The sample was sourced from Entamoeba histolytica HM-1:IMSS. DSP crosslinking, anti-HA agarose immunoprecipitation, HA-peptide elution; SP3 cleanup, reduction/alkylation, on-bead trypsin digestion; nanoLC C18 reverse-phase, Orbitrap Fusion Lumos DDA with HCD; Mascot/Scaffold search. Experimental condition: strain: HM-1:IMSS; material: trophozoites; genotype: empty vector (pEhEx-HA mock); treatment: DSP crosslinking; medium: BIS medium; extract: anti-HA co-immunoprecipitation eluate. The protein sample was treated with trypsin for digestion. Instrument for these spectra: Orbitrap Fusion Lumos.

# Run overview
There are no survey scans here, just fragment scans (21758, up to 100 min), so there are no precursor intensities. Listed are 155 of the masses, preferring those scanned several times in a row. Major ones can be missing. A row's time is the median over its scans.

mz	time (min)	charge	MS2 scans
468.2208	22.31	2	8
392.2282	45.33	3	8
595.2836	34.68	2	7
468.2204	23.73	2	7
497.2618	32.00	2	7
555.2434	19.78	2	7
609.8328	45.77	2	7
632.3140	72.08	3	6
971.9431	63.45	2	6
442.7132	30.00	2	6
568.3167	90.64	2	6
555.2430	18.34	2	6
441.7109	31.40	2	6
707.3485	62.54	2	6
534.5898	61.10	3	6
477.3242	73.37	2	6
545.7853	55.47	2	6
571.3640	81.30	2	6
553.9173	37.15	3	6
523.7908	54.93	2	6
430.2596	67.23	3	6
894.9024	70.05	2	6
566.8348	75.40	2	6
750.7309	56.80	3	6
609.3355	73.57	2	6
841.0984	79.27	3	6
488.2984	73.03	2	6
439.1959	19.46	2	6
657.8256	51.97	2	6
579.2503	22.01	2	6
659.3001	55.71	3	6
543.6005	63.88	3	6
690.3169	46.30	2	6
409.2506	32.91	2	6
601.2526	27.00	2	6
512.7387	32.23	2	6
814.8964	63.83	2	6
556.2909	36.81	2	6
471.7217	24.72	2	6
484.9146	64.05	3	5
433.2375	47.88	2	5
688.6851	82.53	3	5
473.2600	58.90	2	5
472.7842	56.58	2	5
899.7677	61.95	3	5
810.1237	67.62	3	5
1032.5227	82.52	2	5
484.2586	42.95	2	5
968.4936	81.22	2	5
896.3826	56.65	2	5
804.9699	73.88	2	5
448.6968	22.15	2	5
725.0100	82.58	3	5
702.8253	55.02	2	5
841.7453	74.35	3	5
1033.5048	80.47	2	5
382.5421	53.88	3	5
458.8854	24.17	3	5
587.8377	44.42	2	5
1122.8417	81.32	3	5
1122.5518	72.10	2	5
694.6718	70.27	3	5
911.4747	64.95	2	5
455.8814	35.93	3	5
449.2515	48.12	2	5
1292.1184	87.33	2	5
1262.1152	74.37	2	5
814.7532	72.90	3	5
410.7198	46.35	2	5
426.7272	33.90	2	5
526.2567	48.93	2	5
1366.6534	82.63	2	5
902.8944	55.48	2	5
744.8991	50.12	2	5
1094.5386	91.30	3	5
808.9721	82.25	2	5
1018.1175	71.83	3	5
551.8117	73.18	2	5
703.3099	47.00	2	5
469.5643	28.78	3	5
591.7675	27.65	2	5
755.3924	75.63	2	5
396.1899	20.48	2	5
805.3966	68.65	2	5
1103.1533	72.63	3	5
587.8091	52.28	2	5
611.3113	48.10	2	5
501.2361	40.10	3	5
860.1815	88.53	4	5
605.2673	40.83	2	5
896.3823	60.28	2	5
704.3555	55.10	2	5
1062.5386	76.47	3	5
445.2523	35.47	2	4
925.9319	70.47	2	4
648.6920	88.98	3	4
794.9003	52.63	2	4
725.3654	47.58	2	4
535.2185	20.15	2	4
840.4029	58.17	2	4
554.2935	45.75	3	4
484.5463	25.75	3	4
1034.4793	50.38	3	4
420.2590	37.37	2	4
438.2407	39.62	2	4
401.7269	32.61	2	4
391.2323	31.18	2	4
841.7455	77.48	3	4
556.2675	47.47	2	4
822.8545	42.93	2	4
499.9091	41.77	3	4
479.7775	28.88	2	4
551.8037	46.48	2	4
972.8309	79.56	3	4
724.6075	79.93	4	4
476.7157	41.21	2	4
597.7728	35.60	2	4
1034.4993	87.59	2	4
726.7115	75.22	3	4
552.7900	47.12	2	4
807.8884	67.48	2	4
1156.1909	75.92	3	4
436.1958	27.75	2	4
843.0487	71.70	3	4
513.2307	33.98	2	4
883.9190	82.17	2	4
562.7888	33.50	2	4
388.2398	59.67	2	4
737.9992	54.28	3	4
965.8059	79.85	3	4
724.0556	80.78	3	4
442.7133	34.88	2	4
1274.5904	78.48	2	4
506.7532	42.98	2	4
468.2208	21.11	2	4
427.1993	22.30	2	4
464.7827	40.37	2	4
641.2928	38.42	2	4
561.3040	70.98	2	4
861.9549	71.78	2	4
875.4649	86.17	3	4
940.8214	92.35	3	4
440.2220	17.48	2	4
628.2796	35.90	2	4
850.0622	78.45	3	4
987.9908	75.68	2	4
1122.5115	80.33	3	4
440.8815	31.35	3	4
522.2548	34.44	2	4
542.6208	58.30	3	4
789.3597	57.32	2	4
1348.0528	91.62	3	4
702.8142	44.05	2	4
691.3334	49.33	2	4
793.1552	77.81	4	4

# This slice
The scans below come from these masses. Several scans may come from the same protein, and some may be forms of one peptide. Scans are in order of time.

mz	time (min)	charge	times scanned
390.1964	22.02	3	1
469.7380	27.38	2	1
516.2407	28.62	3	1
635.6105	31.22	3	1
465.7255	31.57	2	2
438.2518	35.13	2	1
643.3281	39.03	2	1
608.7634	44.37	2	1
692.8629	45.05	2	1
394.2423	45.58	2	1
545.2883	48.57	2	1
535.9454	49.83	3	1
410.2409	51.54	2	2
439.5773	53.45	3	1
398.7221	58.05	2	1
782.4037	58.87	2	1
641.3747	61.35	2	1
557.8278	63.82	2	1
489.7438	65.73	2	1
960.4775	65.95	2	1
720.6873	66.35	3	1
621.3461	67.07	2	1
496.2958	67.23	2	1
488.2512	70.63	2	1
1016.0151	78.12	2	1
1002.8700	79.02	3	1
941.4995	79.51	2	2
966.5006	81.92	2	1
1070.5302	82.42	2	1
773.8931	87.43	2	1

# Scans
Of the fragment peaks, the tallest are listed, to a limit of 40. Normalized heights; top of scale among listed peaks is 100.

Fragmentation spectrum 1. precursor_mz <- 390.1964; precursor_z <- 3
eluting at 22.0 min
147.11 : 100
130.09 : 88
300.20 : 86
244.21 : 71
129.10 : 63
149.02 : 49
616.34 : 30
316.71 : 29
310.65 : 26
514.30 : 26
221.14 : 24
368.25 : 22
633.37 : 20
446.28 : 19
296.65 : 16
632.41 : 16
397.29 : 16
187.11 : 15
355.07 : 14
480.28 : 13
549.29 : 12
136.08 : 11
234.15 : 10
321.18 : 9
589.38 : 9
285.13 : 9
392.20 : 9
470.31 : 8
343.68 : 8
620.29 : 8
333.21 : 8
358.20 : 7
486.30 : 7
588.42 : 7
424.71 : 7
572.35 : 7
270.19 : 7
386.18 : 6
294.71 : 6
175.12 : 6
Peak identities: y1 = 147.11 | y2 = 234.15 | y3 = 321.18 | y5 = 549.29 | y6²⁺ = 343.68 | y7²⁺ = 392.20 | b2 = 285.13 | b3 = 386.18 | b5 = 620.29 | b5²⁺ = 310.65 | b7²⁺ = 424.71 | y1-H2O = 129.10 | y1-NH3 = 130.09
Peptide candidates: {"HFTPHVESSK": "almost certain, 99%"}
Source protein: Uncharacterized protein (EHI_025310, C4M318)

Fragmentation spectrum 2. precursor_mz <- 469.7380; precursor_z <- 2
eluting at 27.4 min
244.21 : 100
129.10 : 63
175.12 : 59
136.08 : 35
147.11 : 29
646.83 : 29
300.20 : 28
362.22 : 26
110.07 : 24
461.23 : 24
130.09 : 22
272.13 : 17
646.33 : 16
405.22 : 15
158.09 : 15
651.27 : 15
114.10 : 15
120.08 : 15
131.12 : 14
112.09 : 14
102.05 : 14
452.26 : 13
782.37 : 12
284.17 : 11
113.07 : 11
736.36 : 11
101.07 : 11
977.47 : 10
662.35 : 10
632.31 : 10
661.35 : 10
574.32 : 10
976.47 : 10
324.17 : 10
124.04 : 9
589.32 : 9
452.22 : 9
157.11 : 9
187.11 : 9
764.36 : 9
Peak identities: y1 = 175.12 | y6 = 782.37 | b2 = 272.13 | b5 = 651.27 | b6 = 764.36 | y1-H2O = 157.11 | y1-NH3 = 158.09 | a6 = 736.36 | precursor-NH3²⁺ = 461.23 | Imm-E = 102.05 | Imm-R-NH3 = 112.09 | Imm-Y = 136.08
Peptide candidates: {"RDEYSIR": "highly likely, 95%"}
Source protein: Inositol polyphosphate 5-phosphatase, putative (EHI_159880, C4LX62)

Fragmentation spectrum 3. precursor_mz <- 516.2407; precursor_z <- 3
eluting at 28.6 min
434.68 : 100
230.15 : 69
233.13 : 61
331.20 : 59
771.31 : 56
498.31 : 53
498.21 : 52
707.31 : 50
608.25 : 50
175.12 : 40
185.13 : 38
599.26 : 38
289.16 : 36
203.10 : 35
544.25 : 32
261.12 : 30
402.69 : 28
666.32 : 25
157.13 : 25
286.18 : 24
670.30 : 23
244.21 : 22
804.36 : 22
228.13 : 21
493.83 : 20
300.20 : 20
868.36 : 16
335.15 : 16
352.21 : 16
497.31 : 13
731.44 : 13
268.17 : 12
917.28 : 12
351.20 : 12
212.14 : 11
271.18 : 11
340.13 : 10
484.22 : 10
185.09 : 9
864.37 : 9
Peak identities: y1 = 175.12 | y2 = 335.15 | y3 = 498.21 | y4 = 599.26 | y5 = 670.30 | b2 = 228.13 | b6 = 666.32 | y7-NH3 = 864.37
Peptide candidates: {"VQVHSDPNATYC(cam)R": "almost certain, 99%"}
Source protein: Uncharacterized protein (EHI_025310, C4M318)

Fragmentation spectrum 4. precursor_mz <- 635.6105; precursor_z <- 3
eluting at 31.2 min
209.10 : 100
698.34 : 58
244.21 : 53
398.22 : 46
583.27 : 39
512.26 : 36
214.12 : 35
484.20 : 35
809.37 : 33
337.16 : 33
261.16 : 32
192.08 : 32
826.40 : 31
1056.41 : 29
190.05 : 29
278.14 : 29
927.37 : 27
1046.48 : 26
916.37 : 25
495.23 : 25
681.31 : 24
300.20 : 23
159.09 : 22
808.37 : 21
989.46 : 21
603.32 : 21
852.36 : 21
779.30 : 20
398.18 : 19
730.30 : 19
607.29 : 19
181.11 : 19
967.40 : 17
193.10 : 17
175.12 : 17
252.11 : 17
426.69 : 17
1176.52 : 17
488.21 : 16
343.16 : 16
Peak identities: y2 = 261.16 | y3 = 398.22 | y4 = 512.26 | y5 = 698.34 | y6 = 826.40 | y7 = 989.46 | y7²⁺ = 495.23 | y8 = 1046.48 | b2 = 209.10 | b3 = 337.16 | b4 = 484.20 | b5 = 583.27 | b6 = 730.30 | b8 = 916.37 | y5-NH3 = 681.31 | y6-NH3 = 809.37 | b8-CH4SO = 852.36 | a2 = 181.11 | NH internal = 252.11 | Imm-W = 159.09
Peptide candidates: {"AHQM(ox)VM(ox)EGYQWNHNK": "almost certain, 99%"}
Source protein: Serine/threonine-protein phosphatase (EHI_011950, C4LTI9)

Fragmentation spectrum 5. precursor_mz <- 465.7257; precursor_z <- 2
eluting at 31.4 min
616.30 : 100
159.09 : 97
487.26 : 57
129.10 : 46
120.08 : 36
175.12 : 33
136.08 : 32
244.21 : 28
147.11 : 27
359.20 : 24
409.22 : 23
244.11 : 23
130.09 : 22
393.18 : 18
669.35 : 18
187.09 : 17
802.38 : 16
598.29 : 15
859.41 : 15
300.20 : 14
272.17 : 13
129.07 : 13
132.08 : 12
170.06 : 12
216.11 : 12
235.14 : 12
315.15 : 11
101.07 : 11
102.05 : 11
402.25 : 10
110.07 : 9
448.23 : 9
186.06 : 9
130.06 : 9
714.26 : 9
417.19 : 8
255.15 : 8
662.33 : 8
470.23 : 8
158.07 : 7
Peak identities: y1 = 175.12 | y2 = 272.17 | y3 = 359.20 | y4 = 487.26 | y5 = 616.30 | y6 = 802.38 | y7 = 859.41 | b2 = 129.07 | b3 = 315.15 | y2-NH3 = 255.15 | y4-NH3 = 470.23 | y6-NH3²⁺ = 393.18 | a2 = 101.07 | GW-CO internal = 216.11 | GW internal = 244.11 | Imm-E = 102.05 | Imm-W = 159.09
Peptide candidates: {"AGWEQSPR": "almost certain, 99%"}
Source protein: Serine/threonine-protein phosphatase (EHI_011950, C4LTI9)

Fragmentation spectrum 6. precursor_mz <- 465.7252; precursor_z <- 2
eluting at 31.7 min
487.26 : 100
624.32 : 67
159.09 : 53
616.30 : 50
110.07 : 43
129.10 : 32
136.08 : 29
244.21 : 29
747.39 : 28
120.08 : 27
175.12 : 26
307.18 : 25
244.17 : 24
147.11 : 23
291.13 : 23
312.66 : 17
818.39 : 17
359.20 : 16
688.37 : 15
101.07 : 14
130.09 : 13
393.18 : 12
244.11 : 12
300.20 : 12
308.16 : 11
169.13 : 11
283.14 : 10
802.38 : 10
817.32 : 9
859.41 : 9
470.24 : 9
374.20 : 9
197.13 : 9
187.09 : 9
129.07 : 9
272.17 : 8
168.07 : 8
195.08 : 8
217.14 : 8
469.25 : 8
Same precursor as scan 5 and at about the same time. Shared peaks include that scan's b2, y1, y2, y3, y4, y5, y6 and y7.
Peak identities: y1 = 175.12 | y2 = 272.17 | y3 = 359.20 | y4 = 487.26 | y5 = 616.30 | y6 = 802.38 | y7 = 859.41 | b2 = 129.07 | y4-H2O = 469.25 | y4-NH3 = 470.24 | y6-NH3²⁺ = 393.18 | a2 = 101.07 | Imm-W = 159.09
Peptide candidates: {"AGWEQSPR": "almost certain, 99%"}
Source protein: Serine/threonine-protein phosphatase (EHI_011950, C4LTI9)

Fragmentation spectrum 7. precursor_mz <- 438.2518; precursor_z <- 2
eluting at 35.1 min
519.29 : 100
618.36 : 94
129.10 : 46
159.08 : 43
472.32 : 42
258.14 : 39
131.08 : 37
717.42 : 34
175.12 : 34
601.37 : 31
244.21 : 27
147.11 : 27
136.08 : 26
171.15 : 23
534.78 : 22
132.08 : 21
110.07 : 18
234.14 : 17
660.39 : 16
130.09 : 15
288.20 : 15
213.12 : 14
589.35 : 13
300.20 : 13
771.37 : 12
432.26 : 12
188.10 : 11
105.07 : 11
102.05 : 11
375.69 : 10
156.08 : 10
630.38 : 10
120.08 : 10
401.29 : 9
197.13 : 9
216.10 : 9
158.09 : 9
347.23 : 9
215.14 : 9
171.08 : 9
Peak identities: y1 = 175.12 | y4 = 432.26 | y5 = 519.29 | y6 = 618.36 | y7 = 717.42 | b2 = 159.08 | b3 = 258.14 | y1-NH3 = 158.09 | a2 = 131.08
Peptide candidates: {"SAVVSSLGR": "almost certain, 99%"}
Source protein: Uncharacterized protein (EHI_064590, B1N382)

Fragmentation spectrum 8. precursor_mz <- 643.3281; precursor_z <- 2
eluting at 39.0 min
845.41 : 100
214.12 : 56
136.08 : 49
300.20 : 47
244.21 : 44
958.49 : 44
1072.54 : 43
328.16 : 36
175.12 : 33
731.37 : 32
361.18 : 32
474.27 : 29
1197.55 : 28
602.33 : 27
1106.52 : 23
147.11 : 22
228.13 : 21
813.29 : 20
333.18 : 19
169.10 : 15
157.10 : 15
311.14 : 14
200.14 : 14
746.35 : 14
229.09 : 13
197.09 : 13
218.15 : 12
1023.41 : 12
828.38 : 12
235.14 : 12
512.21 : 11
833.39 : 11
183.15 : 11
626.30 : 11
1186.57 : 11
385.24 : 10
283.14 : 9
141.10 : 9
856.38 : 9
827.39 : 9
Peak identities: y1 = 175.12 | y3 = 361.18 | y4 = 474.27 | y5 = 602.33 | y6 = 731.37 | y7 = 845.41 | y8 = 958.49 | y9 = 1072.54 | y10 = 1186.57 | b2 = 214.12 | b3 = 328.16 | y7-H2O = 827.39 | y7-NH3 = 828.38 | b2-NH3 = 197.09 | b3-NH3 = 311.14 | NL-CO internal = 200.14 | NL internal = 228.13 | NN internal = 229.09
Peptide candidates: {"VNNLNEQLGER": "almost certain, 99%"}
Source protein: Uncharacterized protein (EHI_025310, C4M318)

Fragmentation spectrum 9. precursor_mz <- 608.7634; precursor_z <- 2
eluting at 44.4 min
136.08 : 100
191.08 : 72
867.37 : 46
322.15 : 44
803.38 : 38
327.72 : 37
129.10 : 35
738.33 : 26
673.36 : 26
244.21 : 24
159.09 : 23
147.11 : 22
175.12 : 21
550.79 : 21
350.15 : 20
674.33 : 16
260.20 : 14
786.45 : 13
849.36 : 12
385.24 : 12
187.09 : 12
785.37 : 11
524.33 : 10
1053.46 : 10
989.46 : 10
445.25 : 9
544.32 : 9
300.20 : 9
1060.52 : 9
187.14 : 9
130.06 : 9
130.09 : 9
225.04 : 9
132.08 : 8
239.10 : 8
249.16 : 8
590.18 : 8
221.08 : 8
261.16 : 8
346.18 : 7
Peak identities: y1 = 147.11 | y2 = 260.20 | y6 = 738.33 | y7 = 867.37 | y8 = 1053.46 | b2 = 350.15 | y1-H2O = 129.10 | y1-NH3 = 130.09 | y6-CH4SO = 674.33 | y7-CH4SO = 803.38 | y7-H2O = 849.36 | y8-CH4SO = 989.46 | a2 = 322.15 | Imm-Y = 136.08 | Imm-W = 159.09
Peptide candidates: {"YWESEM(ox)DIK": "almost certain, 99%"}
Source protein: Uncharacterized protein (EHI_074130, C4M302)

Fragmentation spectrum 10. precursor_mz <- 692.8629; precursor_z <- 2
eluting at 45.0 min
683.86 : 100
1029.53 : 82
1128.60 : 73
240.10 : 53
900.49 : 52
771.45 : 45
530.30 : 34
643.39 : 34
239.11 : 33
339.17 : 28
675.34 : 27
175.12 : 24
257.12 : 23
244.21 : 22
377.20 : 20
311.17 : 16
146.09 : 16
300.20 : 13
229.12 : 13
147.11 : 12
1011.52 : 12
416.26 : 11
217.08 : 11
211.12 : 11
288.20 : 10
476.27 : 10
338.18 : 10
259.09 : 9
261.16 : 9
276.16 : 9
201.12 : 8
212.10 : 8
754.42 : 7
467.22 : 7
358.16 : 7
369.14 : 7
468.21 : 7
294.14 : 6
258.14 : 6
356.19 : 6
Peak identities: y1 = 175.12 | y2 = 288.20 | y3 = 416.26 | y4 = 530.30 | y5 = 643.39 | y6 = 771.45 | y7 = 900.49 | y8 = 1029.53 | y9 = 1128.60 | b2 = 257.12 | b3 = 356.19 | y6-NH3 = 754.42 | y8-H2O = 1011.52 | b2-H2O = 239.11 | b2-NH3 = 240.10 | b3-H2O = 338.18 | b3-NH3 = 339.17 | b4-H2O = 467.22 | b4-NH3 = 468.21 | precursor-H2O²⁺ = 683.86 | VE-CO internal = 201.12 | VE internal = 229.12 | EE internal = 259.09 | VEE internal = 358.16
Peptide candidates: {"QQVEEQLNQIR": "almost certain, 99%"}
Source protein: Uncharacterized protein (EHI_025310, C4M318)

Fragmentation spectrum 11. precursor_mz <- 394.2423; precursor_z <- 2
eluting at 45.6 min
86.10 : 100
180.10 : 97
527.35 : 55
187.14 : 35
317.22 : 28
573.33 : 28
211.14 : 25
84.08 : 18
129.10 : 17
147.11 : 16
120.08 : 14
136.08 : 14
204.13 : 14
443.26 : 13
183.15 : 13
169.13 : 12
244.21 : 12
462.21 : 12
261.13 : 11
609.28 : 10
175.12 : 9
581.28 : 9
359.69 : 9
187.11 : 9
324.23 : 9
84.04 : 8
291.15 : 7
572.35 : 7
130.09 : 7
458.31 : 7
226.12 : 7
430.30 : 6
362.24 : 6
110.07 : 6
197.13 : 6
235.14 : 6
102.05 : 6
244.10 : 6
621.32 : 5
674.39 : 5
Peak identities: y1 = 147.11 | y2 = 204.13 | y3 = 317.22 | y4 = 430.30 | y5 = 527.35 | y6 = 674.39 | b2 = 261.13 | y1-H2O = 129.10 | y1-NH3 = 130.09 | y2-NH3 = 187.11 | b2-CH4SO = 197.13 | precursor-CH4SO²⁺ = 362.24 | PLL internal = 324.23 | Imm-K-NH3 = 84.08 | Imm-L/I = 86.10
Peptide candidates: {"LM(ox)PLLGK": "almost certain, 99%"}
Source protein: Uncharacterized protein (EHI_064590, B1N382)

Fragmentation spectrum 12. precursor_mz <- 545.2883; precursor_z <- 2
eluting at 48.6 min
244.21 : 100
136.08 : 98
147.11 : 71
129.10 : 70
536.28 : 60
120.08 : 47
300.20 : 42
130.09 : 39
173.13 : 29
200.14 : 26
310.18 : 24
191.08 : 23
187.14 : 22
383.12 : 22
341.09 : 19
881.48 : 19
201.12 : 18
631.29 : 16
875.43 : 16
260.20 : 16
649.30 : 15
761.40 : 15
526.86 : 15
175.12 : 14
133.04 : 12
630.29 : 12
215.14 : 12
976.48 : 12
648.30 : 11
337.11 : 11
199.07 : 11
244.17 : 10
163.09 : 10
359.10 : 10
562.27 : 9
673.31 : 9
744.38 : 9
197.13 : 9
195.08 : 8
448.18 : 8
Peak identities: y1 = 147.11 | y2 = 260.20 | y7 = 875.43 | y8 = 976.48 | b2 = 215.14 | y1-H2O = 129.10 | y1-NH3 = 130.09 | b2-H2O = 197.13 | a2 = 187.14 | precursor-H2O²⁺ = 536.28
Peptide candidates: {"LTEEEIDLK": "almost certain, 99%"}
Source protein: Uncharacterized protein (EHI_025310, C4M318)

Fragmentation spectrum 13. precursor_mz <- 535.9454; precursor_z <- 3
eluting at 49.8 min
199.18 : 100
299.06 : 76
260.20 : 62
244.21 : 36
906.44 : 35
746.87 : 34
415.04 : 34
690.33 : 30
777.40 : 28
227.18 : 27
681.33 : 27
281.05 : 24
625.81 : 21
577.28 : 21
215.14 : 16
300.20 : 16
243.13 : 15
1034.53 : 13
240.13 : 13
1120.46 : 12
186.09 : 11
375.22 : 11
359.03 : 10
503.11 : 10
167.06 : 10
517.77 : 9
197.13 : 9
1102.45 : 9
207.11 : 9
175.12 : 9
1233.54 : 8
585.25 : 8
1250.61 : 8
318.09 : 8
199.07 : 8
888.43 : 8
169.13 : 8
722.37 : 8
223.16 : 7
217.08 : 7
Peak identities: y2 = 260.20 | y3 = 375.22 | y5 = 577.28 | y7 = 777.40 | y8 = 906.44 | y9 = 1034.53 | y9²⁺ = 517.77 | y11 = 1250.61 | y11²⁺ = 625.81 | y12²⁺ = 690.33 | y13²⁺ = 746.87 | b2 = 227.18 | y8-H2O = 888.43 | y12-H2O²⁺ = 681.33 | a2 = 199.18 | ES-H2O internal = 199.07 | LE-CO internal = 215.14 | ES internal = 217.08 | LE internal = 243.13 | SDD internal = 318.09
Peptide candidates: {"ILESEKESLSDDLK": "almost certain, 99%"}
Source protein: Uncharacterized protein (EHI_025310, C4M318)

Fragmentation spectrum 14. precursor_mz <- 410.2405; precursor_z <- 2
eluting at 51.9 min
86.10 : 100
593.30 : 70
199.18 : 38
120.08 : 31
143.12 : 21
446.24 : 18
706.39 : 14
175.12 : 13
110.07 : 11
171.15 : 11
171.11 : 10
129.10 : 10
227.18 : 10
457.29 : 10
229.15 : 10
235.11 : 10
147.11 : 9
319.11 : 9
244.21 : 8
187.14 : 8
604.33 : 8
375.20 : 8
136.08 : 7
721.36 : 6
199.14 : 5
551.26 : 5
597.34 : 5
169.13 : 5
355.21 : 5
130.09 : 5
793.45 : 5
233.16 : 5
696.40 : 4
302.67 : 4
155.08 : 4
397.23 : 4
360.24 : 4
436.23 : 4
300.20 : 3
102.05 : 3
Peak identities: y1 = 175.12 | y3 = 375.20 | y4 = 446.24 | y5 = 593.30 | y6 = 706.39 | b2 = 227.18 | a2 = 199.18 | Imm-L/I = 86.10 | Imm-E = 102.05 | Imm-F = 120.08
Peptide candidates: {"LLFAAER": "almost certain, 99%"}
Source protein: Uncharacterized protein (EHI_074130, C4M302)

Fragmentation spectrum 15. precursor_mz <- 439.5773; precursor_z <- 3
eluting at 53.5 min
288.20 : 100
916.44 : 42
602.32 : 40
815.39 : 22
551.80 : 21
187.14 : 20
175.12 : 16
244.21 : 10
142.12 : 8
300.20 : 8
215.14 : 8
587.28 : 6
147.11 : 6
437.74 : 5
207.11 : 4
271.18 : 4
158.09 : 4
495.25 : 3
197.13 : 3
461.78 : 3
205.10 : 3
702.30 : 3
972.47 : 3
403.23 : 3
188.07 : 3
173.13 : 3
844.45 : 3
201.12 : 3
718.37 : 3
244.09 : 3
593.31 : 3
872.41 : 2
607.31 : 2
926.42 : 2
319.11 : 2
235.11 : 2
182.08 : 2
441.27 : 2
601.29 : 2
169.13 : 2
Peak identities: y1 = 175.12 | y2 = 288.20 | y3 = 403.23 | y6 = 718.37 | y7²⁺ = 437.74 | y8²⁺ = 495.25 | y9²⁺ = 551.80 | y10²⁺ = 602.32 | b2 = 215.14 | y1-NH3 = 158.09 | y2-NH3 = 271.18 | y8-NH3 = 972.47 | y10-H2O²⁺ = 593.31 | b2-H2O = 197.13 | a2 = 187.14 | SI-CO internal = 173.13 | SI internal = 201.12
Peptide candidates: {"ITLDRDSIDIR": "almost certain, 99%"}
Source protein: Uncharacterized protein (EHI_064590, B1N382)

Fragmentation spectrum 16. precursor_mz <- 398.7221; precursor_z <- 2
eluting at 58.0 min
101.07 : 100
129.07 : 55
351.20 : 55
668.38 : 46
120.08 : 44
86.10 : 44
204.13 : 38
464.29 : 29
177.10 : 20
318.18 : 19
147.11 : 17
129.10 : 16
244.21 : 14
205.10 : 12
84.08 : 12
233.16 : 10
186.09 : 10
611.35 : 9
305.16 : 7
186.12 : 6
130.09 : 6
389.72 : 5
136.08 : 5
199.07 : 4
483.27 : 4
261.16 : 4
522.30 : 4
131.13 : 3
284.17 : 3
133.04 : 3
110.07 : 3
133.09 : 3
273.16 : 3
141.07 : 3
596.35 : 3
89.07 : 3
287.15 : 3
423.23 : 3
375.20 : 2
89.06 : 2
Peak identities: y1 = 147.11 | y2 = 204.13 | y3 = 351.20 | y4 = 464.29 | y5 = 611.35 | y6 = 668.38 | b2 = 129.07 | b3 = 186.09 | y1-H2O = 129.10 | y1-NH3 = 130.09 | y2-H2O = 186.12 | a2 = 101.07 | precursor-H2O²⁺ = 389.72 | GF-CO internal = 177.10 | GF internal = 205.10 | FI-CO internal = 233.16 | FI internal = 261.16 | GFI internal = 318.18 | Imm-K-NH3 = 84.08 | Imm-L/I = 86.10 | Imm-F = 120.08
Peptide candidates: {"GAGFIFGK": "almost certain, 99%"}
Source protein: Serine/threonine-protein phosphatase (EHI_011950, C4LTI9)

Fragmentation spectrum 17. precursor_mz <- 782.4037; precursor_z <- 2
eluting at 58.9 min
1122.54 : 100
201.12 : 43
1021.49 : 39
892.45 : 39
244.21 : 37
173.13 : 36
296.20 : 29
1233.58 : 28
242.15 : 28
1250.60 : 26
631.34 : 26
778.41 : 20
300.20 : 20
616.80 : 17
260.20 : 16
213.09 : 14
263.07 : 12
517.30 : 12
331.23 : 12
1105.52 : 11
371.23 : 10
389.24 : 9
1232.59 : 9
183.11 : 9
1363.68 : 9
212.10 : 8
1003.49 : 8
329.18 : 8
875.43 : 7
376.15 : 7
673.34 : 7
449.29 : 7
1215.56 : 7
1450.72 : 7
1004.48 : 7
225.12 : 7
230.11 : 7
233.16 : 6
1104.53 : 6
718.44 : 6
Peak identities: y2 = 260.20 | y3 = 389.24 | y4 = 517.30 | y5 = 631.34 | y6 = 778.41 | y7 = 892.45 | y8 = 1021.49 | y9 = 1122.54 | y10 = 1250.60 | y11 = 1363.68 | y12 = 1450.72 | b2 = 201.12 | y3-H2O = 371.23 | y7-NH3 = 875.43 | y8-H2O = 1003.49 | y8-NH3 = 1004.48 | y9-H2O = 1104.53 | y9-NH3 = 1105.52 | y10-H2O = 1232.59 | y10-NH3 = 1233.58 | y10-H2O²⁺ = 616.80 | y11-H2O²⁺ = 673.34 | b2-H2O = 183.11 | b3-H2O = 296.20 | a2 = 173.13 | QT-H2O internal = 212.10 | QT internal = 230.11 | LQ internal = 242.15 | SLQ internal = 329.18
Peptide candidates: {"LSLQTENFNQEIK": "almost certain, 99%"}
Source protein: Uncharacterized protein (EHI_025310, C4M318)

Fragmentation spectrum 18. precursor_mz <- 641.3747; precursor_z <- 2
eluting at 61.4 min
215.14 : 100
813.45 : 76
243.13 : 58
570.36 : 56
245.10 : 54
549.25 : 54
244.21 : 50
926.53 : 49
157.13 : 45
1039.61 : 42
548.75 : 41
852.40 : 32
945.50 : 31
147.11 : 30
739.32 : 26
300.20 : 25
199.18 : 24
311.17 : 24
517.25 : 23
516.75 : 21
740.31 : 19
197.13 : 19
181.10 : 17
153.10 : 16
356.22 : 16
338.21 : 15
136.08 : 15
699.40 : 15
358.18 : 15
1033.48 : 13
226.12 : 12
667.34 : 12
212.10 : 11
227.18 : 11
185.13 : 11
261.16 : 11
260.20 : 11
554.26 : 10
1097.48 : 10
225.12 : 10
Peak identities: y1 = 147.11 | y2 = 260.20 | y5 = 570.36 | y6 = 699.40 | y7 = 813.45 | y8 = 926.53 | y9 = 1039.61 | b2 = 243.13 | b3 = 356.22 | b2-H2O = 225.12 | b3-H2O = 338.21 | a2 = 215.14 | IL-CO internal = 199.18 | PN internal = 212.10 | IL internal = 227.18 | PNV internal = 311.17
Peptide candidates: {"EILLNEPNVIK": "almost certain, 99%"}
Source protein: Serine/threonine-protein phosphatase (EHI_011950, C4LTI9)

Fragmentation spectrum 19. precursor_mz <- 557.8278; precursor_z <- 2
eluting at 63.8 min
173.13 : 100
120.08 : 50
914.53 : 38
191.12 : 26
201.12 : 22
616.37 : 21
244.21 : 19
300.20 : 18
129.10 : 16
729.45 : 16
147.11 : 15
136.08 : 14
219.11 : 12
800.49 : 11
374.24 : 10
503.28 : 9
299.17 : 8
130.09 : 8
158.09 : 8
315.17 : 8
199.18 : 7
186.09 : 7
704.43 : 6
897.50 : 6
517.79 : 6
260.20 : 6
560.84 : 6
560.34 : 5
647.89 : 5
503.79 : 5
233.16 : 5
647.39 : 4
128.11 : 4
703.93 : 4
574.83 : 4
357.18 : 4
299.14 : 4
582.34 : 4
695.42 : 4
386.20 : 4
Peak identities: y1 = 147.11 | y2 = 260.20 | y3 = 374.24 | y4 = 503.28 | y5 = 616.37 | y6 = 729.45 | y7 = 800.49 | y8 = 914.53 | b2 = 201.12 | b3 = 315.17 | b4 = 386.20 | y1-H2O = 129.10 | y1-NH3 = 130.09 | y8-NH3 = 897.50 | a2 = 173.13 | NA-CO internal = 158.09 | NA internal = 186.09 | NAL internal = 299.17 | LEN internal = 357.18
Peptide candidates: {"TVNALLENLK": "almost certain, 99%"}
Source protein: Uncharacterized protein (EHI_025310, C4M318)

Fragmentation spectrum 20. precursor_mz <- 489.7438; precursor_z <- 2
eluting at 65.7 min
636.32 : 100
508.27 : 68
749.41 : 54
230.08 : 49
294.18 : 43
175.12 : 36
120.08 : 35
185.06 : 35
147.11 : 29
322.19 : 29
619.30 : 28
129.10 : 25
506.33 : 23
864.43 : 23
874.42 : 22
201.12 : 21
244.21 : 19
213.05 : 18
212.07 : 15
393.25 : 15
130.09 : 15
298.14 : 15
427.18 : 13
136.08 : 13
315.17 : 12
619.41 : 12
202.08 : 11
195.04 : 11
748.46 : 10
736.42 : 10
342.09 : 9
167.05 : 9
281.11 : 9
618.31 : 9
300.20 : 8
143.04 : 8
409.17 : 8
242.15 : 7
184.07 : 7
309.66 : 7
Peak identities: y1 = 175.12 | y6 = 864.43 | Imm-F = 120.08
Peptide candidates: {"NEFREQR": "less likely, 20%", "NDIDLFNK": "less likely, 20%", "none of these": "about even, 60%"}
Different peptides fit this precursor.
Source protein: Meiotic recombination repair protein (EHI_164070, C4MBP0), if the peptide is right

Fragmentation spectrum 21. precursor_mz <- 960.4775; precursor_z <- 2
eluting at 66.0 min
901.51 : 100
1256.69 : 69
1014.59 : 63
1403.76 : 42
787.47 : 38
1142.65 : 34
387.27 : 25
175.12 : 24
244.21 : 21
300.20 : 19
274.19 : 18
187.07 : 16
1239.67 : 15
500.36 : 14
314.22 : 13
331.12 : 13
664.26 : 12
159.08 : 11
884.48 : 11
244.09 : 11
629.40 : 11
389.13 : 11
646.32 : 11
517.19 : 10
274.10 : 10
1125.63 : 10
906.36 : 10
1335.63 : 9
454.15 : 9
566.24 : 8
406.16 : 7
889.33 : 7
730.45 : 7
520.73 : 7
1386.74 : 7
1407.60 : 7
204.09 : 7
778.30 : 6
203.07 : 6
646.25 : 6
Peak identities: y1 = 175.12 | y2 = 274.19 | y3 = 387.27 | y4 = 500.36 | y5 = 629.40 | y6 = 730.45 | y7 = 787.47 | y8 = 901.51 | y9 = 1014.59 | y10 = 1142.65 | y11 = 1256.69 | y12 = 1403.76 | b2 = 187.07 | b3 = 274.10 | b4 = 389.13 | b5 = 517.19 | b6 = 664.26 | b7 = 778.30 | b8 = 906.36 | y8-NH3 = 884.48 | y10-NH3 = 1125.63 | y11-NH3 = 1239.67 | y12-NH3 = 1386.74 | b6-H2O = 646.25 | b8-NH3 = 889.33 | a2 = 159.08 | SD internal = 203.07 | DQ internal = 244.09 | SDQ internal = 331.12
Peptide candidates: {"DASDQFNQINGTEIIVR": "almost certain, 99%"}
Source protein: Serine/threonine-protein phosphatase (EHI_011950, C4LTI9)

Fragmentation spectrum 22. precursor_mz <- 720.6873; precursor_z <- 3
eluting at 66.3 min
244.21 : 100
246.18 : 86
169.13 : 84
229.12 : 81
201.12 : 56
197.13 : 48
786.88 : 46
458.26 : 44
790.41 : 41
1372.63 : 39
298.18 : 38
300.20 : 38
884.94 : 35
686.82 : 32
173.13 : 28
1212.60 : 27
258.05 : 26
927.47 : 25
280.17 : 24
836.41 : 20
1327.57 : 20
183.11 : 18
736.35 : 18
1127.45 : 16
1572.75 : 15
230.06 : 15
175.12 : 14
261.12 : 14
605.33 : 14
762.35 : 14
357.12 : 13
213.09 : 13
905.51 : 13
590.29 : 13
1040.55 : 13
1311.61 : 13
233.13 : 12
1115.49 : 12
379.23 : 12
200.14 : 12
Peak identities: y2 = 246.18 | y4 = 458.26 | y5 = 605.33 | y7 = 790.41 | y8 = 927.47 | y9 = 1040.55 | y11 = 1212.60 | y12 = 1372.63 | y12²⁺ = 686.82 | y13²⁺ = 736.35 | y14 = 1572.75 | y14²⁺ = 786.88 | y15²⁺ = 836.41 | y16²⁺ = 884.94 | y16³⁺ = 590.29 | b2 = 229.12 | a2 = 201.12 | PV-CO internal = 169.13 | PV internal = 197.13 | PD internal = 213.09 | YP-CO internal = 233.13 | YP internal = 261.12 | PVT-H2O internal = 280.17 | PVT internal = 298.18
Peptide candidates: {"IDYPVTVC(cam)GDLHGQFPDVK": "almost certain, 99%"}
Source protein: Serine/threonine-protein phosphatase (EHI_011950, C4LTI9)

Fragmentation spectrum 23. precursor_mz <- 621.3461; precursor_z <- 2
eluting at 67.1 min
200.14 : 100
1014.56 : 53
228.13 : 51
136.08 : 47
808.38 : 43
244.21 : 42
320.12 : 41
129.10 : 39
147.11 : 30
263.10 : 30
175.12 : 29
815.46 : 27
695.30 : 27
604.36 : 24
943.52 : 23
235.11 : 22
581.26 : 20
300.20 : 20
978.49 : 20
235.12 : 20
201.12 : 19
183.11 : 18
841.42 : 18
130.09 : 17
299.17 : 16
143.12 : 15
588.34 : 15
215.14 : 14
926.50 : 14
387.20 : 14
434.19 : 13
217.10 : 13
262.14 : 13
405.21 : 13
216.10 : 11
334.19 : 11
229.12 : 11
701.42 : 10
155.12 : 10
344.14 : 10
Peak identities: y1 = 147.11 | y5 = 588.34 | y6 = 701.42 | y7 = 815.46 | y8 = 943.52 | y9 = 1014.56 | b2 = 228.13 | b3 = 299.17 | y1-H2O = 129.10 | y1-NH3 = 130.09 | y8-NH3 = 926.50 | a2 = 200.14
Peptide candidates: {"NLAQNIQEALK": "almost certain, 99%"}
Source protein: Inositol polyphosphate 5-phosphatase, putative (EHI_159880, C4LX62)

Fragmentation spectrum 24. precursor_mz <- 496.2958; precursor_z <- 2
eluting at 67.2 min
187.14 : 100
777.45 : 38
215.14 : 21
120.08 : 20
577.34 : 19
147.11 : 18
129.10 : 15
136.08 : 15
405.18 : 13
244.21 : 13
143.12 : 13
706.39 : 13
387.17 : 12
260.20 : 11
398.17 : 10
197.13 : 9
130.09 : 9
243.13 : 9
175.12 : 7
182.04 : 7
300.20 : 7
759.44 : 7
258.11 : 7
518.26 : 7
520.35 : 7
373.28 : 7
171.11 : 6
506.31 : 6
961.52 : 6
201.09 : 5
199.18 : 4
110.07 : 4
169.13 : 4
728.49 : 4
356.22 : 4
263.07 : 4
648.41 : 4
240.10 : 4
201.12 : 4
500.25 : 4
Peak identities: y1 = 147.11 | y2 = 260.20 | y3 = 373.28 | y4 = 520.35 | y5 = 648.41 | y6 = 777.45 | b2 = 215.14 | y1-H2O = 129.10 | y1-NH3 = 130.09 | y6-H2O = 759.44 | b2-H2O = 197.13 | a2 = 187.14 | EQ-H2O internal = 240.10 | IE internal = 243.13 | EQ internal = 258.11 | EQF-H2O internal = 387.17 | EQF internal = 405.18 | IEQF internal = 518.26 | Imm-F = 120.08
Peptide candidates: {"TIEQFLLK": "almost certain, 99%"}
Source protein: Inositol polyphosphate 5-phosphatase, putative (EHI_159880, C4LX62)

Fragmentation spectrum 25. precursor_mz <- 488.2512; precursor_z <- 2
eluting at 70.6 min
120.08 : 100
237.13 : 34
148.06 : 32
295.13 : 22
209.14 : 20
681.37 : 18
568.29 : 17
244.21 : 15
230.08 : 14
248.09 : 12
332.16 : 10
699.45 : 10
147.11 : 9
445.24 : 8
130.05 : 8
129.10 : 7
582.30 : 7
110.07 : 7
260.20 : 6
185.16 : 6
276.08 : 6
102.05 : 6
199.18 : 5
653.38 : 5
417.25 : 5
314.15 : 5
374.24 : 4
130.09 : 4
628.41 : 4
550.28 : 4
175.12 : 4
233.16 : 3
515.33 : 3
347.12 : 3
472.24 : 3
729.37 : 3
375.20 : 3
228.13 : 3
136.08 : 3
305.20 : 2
Peak identities: y1 = 148.06 | y2 = 295.13 | b2 = 237.13 | b5 = 568.29 | b6 = 681.37 | y1-H2O = 130.05 | b5-H2O = 550.28 | a2 = 209.14 | a6 = 653.38 | PSF-H2O internal = 314.15 | PSF internal = 332.16 | PSFL internal = 445.24 | Imm-E = 102.05 | Imm-H = 110.07 | Imm-F = 120.08
Peptide candidates: {"HVPSFLFE": "almost certain, 98%"}
Source protein: Serine/threonine-protein phosphatase (EHI_011950, C4LTI9)

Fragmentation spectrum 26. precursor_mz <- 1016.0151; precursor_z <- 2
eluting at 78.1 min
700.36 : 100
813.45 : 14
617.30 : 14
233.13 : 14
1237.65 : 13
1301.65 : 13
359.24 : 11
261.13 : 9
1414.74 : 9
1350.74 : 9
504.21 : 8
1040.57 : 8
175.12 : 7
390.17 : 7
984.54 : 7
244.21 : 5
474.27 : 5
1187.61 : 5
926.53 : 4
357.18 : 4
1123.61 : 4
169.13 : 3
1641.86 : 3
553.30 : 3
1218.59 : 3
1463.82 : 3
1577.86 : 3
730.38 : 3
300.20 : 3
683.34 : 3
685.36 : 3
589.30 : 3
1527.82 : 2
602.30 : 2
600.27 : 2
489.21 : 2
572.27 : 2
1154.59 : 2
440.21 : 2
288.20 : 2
Peak identities: y1 = 175.12 | y2 = 288.20 | y3 = 359.24 | y4 = 474.27 | y6 = 700.36 | y7 = 813.45 | y8 = 926.53 | y9 = 1040.57 | y10 = 1187.61 | y11 = 1301.65 | y12 = 1414.74 | y13 = 1527.82 | y14 = 1641.86 | b2 = 261.13 | b3 = 390.17 | b4 = 504.21 | b5 = 617.30 | b6 = 730.38 | b10 = 1218.59 | y6-NH3 = 683.34 | y10-CH4SO = 1123.61 | y11-CH4SO = 1237.65 | y12-CH4SO = 1350.74 | y13-CH4SO = 1463.82 | y14-CH4SO = 1577.86 | b4-CH4SO = 440.21 | b5-CH4SO = 553.30 | b5-NH3 = 600.27 | b10-CH4SO = 1154.59 | a2 = 233.13 | a5 = 589.30 | IEN internal = 357.18 | LNM(ox)N internal = 489.21
Peptide candidates: {"M(ox)IENLLNM(ox)NLIPEDALR": "almost certain, 99%"}
Source protein: Serine/threonine-protein phosphatase (EHI_011950, C4LTI9)

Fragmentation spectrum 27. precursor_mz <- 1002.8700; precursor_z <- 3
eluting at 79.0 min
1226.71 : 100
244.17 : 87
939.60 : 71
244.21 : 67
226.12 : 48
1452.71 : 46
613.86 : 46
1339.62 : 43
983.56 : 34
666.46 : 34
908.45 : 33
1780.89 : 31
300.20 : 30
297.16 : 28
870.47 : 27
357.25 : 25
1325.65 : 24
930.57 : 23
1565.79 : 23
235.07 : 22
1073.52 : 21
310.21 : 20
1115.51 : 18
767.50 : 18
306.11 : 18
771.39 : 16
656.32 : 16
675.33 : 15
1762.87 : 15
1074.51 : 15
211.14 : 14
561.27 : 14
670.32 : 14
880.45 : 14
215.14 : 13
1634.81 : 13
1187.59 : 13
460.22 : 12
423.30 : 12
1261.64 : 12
Peak identities: y2 = 244.17 | y3 = 357.25 | y6 = 666.46 | y7 = 767.50 | y8 = 930.57 | y11 = 1226.71 | y11²⁺ = 613.86 | b7 = 771.39 | b8 = 908.45 | b12 = 1339.62 | b12²⁺ = 670.32 | b13 = 1452.71 | b14 = 1565.79 | b16 = 1780.89 | b15-H2O = 1634.81 | b16-H2O = 1762.87 | a8 = 880.45 | PL internal = 211.14 | QP internal = 226.12 | PQA internal = 297.16 | PLV internal = 310.21 | PLVI internal = 423.30 | PQAY internal = 460.22 | PQAYT internal = 561.27
Peptide candidates: {"SIDDLNLHPNGYILSQPQAYTPLVIPK": "highly likely, 90%"}
Source protein: Inositol polyphosphate 5-phosphatase, putative (EHI_159880, C4LX62)

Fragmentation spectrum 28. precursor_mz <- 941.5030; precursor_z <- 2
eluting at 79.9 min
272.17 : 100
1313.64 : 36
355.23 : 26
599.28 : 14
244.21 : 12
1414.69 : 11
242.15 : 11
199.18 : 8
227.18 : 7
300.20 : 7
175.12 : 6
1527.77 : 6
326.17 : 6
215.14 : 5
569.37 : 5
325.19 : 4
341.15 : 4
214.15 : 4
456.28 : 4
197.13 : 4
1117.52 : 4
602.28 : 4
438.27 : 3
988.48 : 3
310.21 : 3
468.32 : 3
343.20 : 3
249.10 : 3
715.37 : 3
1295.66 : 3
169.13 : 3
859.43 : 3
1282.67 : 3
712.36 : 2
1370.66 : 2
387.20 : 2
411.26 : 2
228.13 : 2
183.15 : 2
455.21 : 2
Peak identities: y1 = 175.12 | y2 = 272.17 | y3 = 387.20 | y5 = 599.28 | y6 = 712.36 | y7 = 859.43 | y8 = 988.48 | y9 = 1117.52 | y11 = 1313.64 | y12 = 1414.69 | y13 = 1527.77 | b2 = 227.18 | b3 = 355.23 | b4 = 468.32 | b5 = 569.37 | a2 = 199.18 | PV-CO internal = 169.13 | PV internal = 197.13 | LQ-CO internal = 214.15 | IT internal = 215.14 | LQ internal = 242.15 | QIT-H2O internal = 325.19 | PVE internal = 326.17 | QIT internal = 343.20 | ITPV internal = 411.26 | PVEE internal = 455.21 | LQIT internal = 456.28 | PVEEF internal = 602.28 | PVEEFI internal = 715.37
Peptide candidates: {"LLQITPVEEFIPDDPR": "almost certain, 99%"}
Source protein: Meiotic recombination repair protein (EHI_164070, C4MBP0)

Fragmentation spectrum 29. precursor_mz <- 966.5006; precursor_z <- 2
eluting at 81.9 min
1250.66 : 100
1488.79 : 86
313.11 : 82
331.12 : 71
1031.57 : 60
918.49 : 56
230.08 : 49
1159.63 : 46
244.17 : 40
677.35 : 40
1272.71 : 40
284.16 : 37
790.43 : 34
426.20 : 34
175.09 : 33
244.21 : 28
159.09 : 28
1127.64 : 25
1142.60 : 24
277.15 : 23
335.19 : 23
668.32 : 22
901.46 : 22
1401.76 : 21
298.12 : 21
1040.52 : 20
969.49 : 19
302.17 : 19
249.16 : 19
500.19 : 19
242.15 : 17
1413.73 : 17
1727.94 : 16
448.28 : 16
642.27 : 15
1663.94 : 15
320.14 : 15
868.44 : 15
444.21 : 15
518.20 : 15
Peak identities: y3 = 335.19 | y4 = 448.28 | y6 = 677.35 | y7 = 790.43 | y8 = 918.49 | y9 = 1031.57 | y10 = 1159.63 | y11 = 1272.71 | y12 = 1401.76 | y13 = 1488.79 | b2 = 230.08 | b3 = 331.12 | b4 = 444.21 | y8-NH3 = 901.46 | y10-NH3 = 1142.60 | b3-H2O = 313.11 | b4-H2O = 426.20 | b6-H2O = 642.27 | LQ internal = 242.15 | TIS-H2O internal = 284.16 | TIS internal = 302.17
Peptide candidates: {"DNTISELQIQINDLTSK": "almost certain, 99%"}
Source protein: Uncharacterized protein (EHI_025310, C4M318)

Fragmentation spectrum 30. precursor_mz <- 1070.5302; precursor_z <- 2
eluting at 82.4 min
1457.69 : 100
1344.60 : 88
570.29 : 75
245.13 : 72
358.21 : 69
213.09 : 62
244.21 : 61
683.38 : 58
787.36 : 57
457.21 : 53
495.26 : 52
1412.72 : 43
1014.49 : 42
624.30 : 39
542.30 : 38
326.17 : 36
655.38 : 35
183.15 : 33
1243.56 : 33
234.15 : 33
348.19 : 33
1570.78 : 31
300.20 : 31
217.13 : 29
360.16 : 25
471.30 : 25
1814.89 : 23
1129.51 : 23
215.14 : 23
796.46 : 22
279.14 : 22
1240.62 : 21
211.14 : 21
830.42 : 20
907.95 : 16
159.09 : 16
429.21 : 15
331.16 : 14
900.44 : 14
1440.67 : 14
Peak identities: y2 = 234.15 | y3 = 348.19 | y4 = 495.26 | y5 = 624.30 | y6 = 787.36 | y7 = 900.44 | y8 = 1014.49 | y9 = 1129.51 | y10 = 1243.56 | y11 = 1344.60 | y12 = 1457.69 | y13 = 1570.78 | y15 = 1814.89 | y15²⁺ = 907.95 | b2 = 211.14 | b3 = 326.17 | b5 = 570.29 | b6 = 683.38 | b7 = 796.46 | b11 = 1240.62 | y3-NH3 = 331.16 | y12-NH3 = 1440.67 | a2 = 183.15 | a5 = 542.30 | a6 = 655.38 | PD internal = 213.09 | IT internal = 215.14 | PF-CO internal = 217.13 | PF internal = 245.13 | PFI internal = 358.21 | DPF internal = 360.16 | PDPF internal = 457.21 | PFII internal = 471.30
Peptide candidates: {"IPDPFIITNDNIYEFNSK": "almost certain, 99%"}
Source protein: Uncharacterized protein (EHI_064590, B1N382)

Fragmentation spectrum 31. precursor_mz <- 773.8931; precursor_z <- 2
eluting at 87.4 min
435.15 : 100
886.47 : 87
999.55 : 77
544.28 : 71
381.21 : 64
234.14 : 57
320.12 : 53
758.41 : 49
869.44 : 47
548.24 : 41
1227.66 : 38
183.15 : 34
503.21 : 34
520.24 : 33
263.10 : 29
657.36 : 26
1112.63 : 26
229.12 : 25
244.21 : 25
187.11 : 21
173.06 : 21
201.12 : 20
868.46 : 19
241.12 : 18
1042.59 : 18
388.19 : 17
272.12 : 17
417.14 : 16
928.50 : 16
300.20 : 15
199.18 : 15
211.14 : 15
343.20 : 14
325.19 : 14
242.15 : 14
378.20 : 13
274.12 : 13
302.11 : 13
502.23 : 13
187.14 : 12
Peak identities: y2 = 234.14 | y3 = 381.21 | y4 = 544.28 | y5 = 657.36 | y6 = 758.41 | y7 = 886.47 | y8 = 999.55 | y9 = 1112.63 | y10 = 1227.66 | b2 = 173.06 | b3 = 320.12 | b4 = 435.15 | b5 = 548.24 | y7-H2O = 868.46 | y7-NH3 = 869.44 | b3-H2O = 302.11 | b4-H2O = 417.14 | a5 = 520.24 | DL-CO internal = 201.12 | DL internal = 229.12 | IQ internal = 242.15 | FD internal = 263.10 | IQT-H2O internal = 325.19 | IQT internal = 343.20 | TLY internal = 378.20
Peptide candidates: {"DGFDLIQTLYFSK": "almost certain, 99%"}
Source protein: Uncharacterized protein (EHI_025310, C4M318)

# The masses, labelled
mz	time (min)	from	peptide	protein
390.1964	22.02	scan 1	HFTPHVESSK	Uncharacterized protein (C4M318)
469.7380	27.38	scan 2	RDEYSIR	Inositol polyphosphate 5-phosphatase, putative (C4LX62)
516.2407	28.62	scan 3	VQVHSDPNATYC(cam)R	Uncharacterized protein (C4M318)
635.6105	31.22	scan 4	AHQM(ox)VM(ox)EGYQWNHNK	Serine/threonine-protein phosphatase (C4LTI9)
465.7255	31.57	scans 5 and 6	AGWEQSPR	Serine/threonine-protein phosphatase (C4LTI9)
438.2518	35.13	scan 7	SAVVSSLGR	Uncharacterized protein (B1N382)
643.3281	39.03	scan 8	VNNLNEQLGER	Uncharacterized protein (C4M318)
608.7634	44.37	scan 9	YWESEM(ox)DIK	Uncharacterized protein (C4M302)
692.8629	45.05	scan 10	QQVEEQLNQIR	Uncharacterized protein (C4M318)
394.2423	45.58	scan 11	LM(ox)PLLGK	Uncharacterized protein (B1N382)
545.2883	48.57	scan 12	LTEEEIDLK	Uncharacterized protein (C4M318)
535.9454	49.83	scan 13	ILESEKESLSDDLK	Uncharacterized protein (C4M318)
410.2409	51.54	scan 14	LLFAAER	Uncharacterized protein (C4M302)
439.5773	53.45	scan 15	ITLDRDSIDIR	Uncharacterized protein (B1N382)
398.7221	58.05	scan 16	GAGFIFGK	Serine/threonine-protein phosphatase (C4LTI9)
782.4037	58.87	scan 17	LSLQTENFNQEIK	Uncharacterized protein (C4M318)
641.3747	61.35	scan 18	EILLNEPNVIK	Serine/threonine-protein phosphatase (C4LTI9)
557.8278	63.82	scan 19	TVNALLENLK	Uncharacterized protein (C4M318)
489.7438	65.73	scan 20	NEFREQR (only a guess)	Meiotic recombination repair protein (C4MBP0), if the peptide is right
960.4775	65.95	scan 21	DASDQFNQINGTEIIVR	Serine/threonine-protein phosphatase (C4LTI9)
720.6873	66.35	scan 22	IDYPVTVC(cam)GDLHGQFPDVK	Serine/threonine-protein phosphatase (C4LTI9)
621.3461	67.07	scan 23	NLAQNIQEALK	Inositol polyphosphate 5-phosphatase, putative (C4LX62)
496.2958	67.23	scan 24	TIEQFLLK	Inositol polyphosphate 5-phosphatase, putative (C4LX62)
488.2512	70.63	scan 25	HVPSFLFE	Serine/threonine-protein phosphatase (C4LTI9)
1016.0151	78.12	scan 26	M(ox)IENLLNM(ox)NLIPEDALR	Serine/threonine-protein phosphatase (C4LTI9)
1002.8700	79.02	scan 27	SIDDLNLHPNGYILSQPQAYTPLVIPK	Inositol polyphosphate 5-phosphatase, putative (C4LX62)
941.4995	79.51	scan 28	LLQITPVEEFIPDDPR	Meiotic recombination repair protein (C4MBP0)
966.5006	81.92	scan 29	DNTISELQIQINDLTSK	Uncharacterized protein (C4M318)
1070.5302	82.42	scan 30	IPDPFIITNDNIYEFNSK	Uncharacterized protein (B1N382)
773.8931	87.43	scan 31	DGFDLIQTLYFSK	Uncharacterized protein (C4M318)

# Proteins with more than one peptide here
- Scans 1, 3, 8, 10, 12, 13, 17, 19, 29 and 31: 10 peptides of Uncharacterized protein (EHI_025310, C4M318). These scans cover residues 34-53, 248-261, 281-291, 313-329, 353-363, 381-393, 395-403 and 606-631 of its 690 residues.
- Scans 2, 23, 24 and 27: 4 peptides of Inositol polyphosphate 5-phosphatase, putative (EHI_159880, C4LX62). These scans cover residues 27-33, 95-105, 486-512 and 665-672 of its 676 residues.
- Scans 4, 5, 6, 16, 18, 21, 22, 25 and 26: 8 peptides of Serine/threonine-protein phosphatase (EHI_011950, C4LTI9). These scans cover residues 12-28, 36-65, 206-253 and 302-309 of its 309 residues.
- Scans 7, 11, 15 and 30: 4 peptides of Uncharacterized protein (EHI_064590, B1N382). These scans cover residues 7-24, 73-83 and 101-116 of its 139 residues.
- Scans 9 and 14: 2 peptides of Uncharacterized protein (EHI_074130, C4M302). These scans cover residues 60-75 of its 367 residues.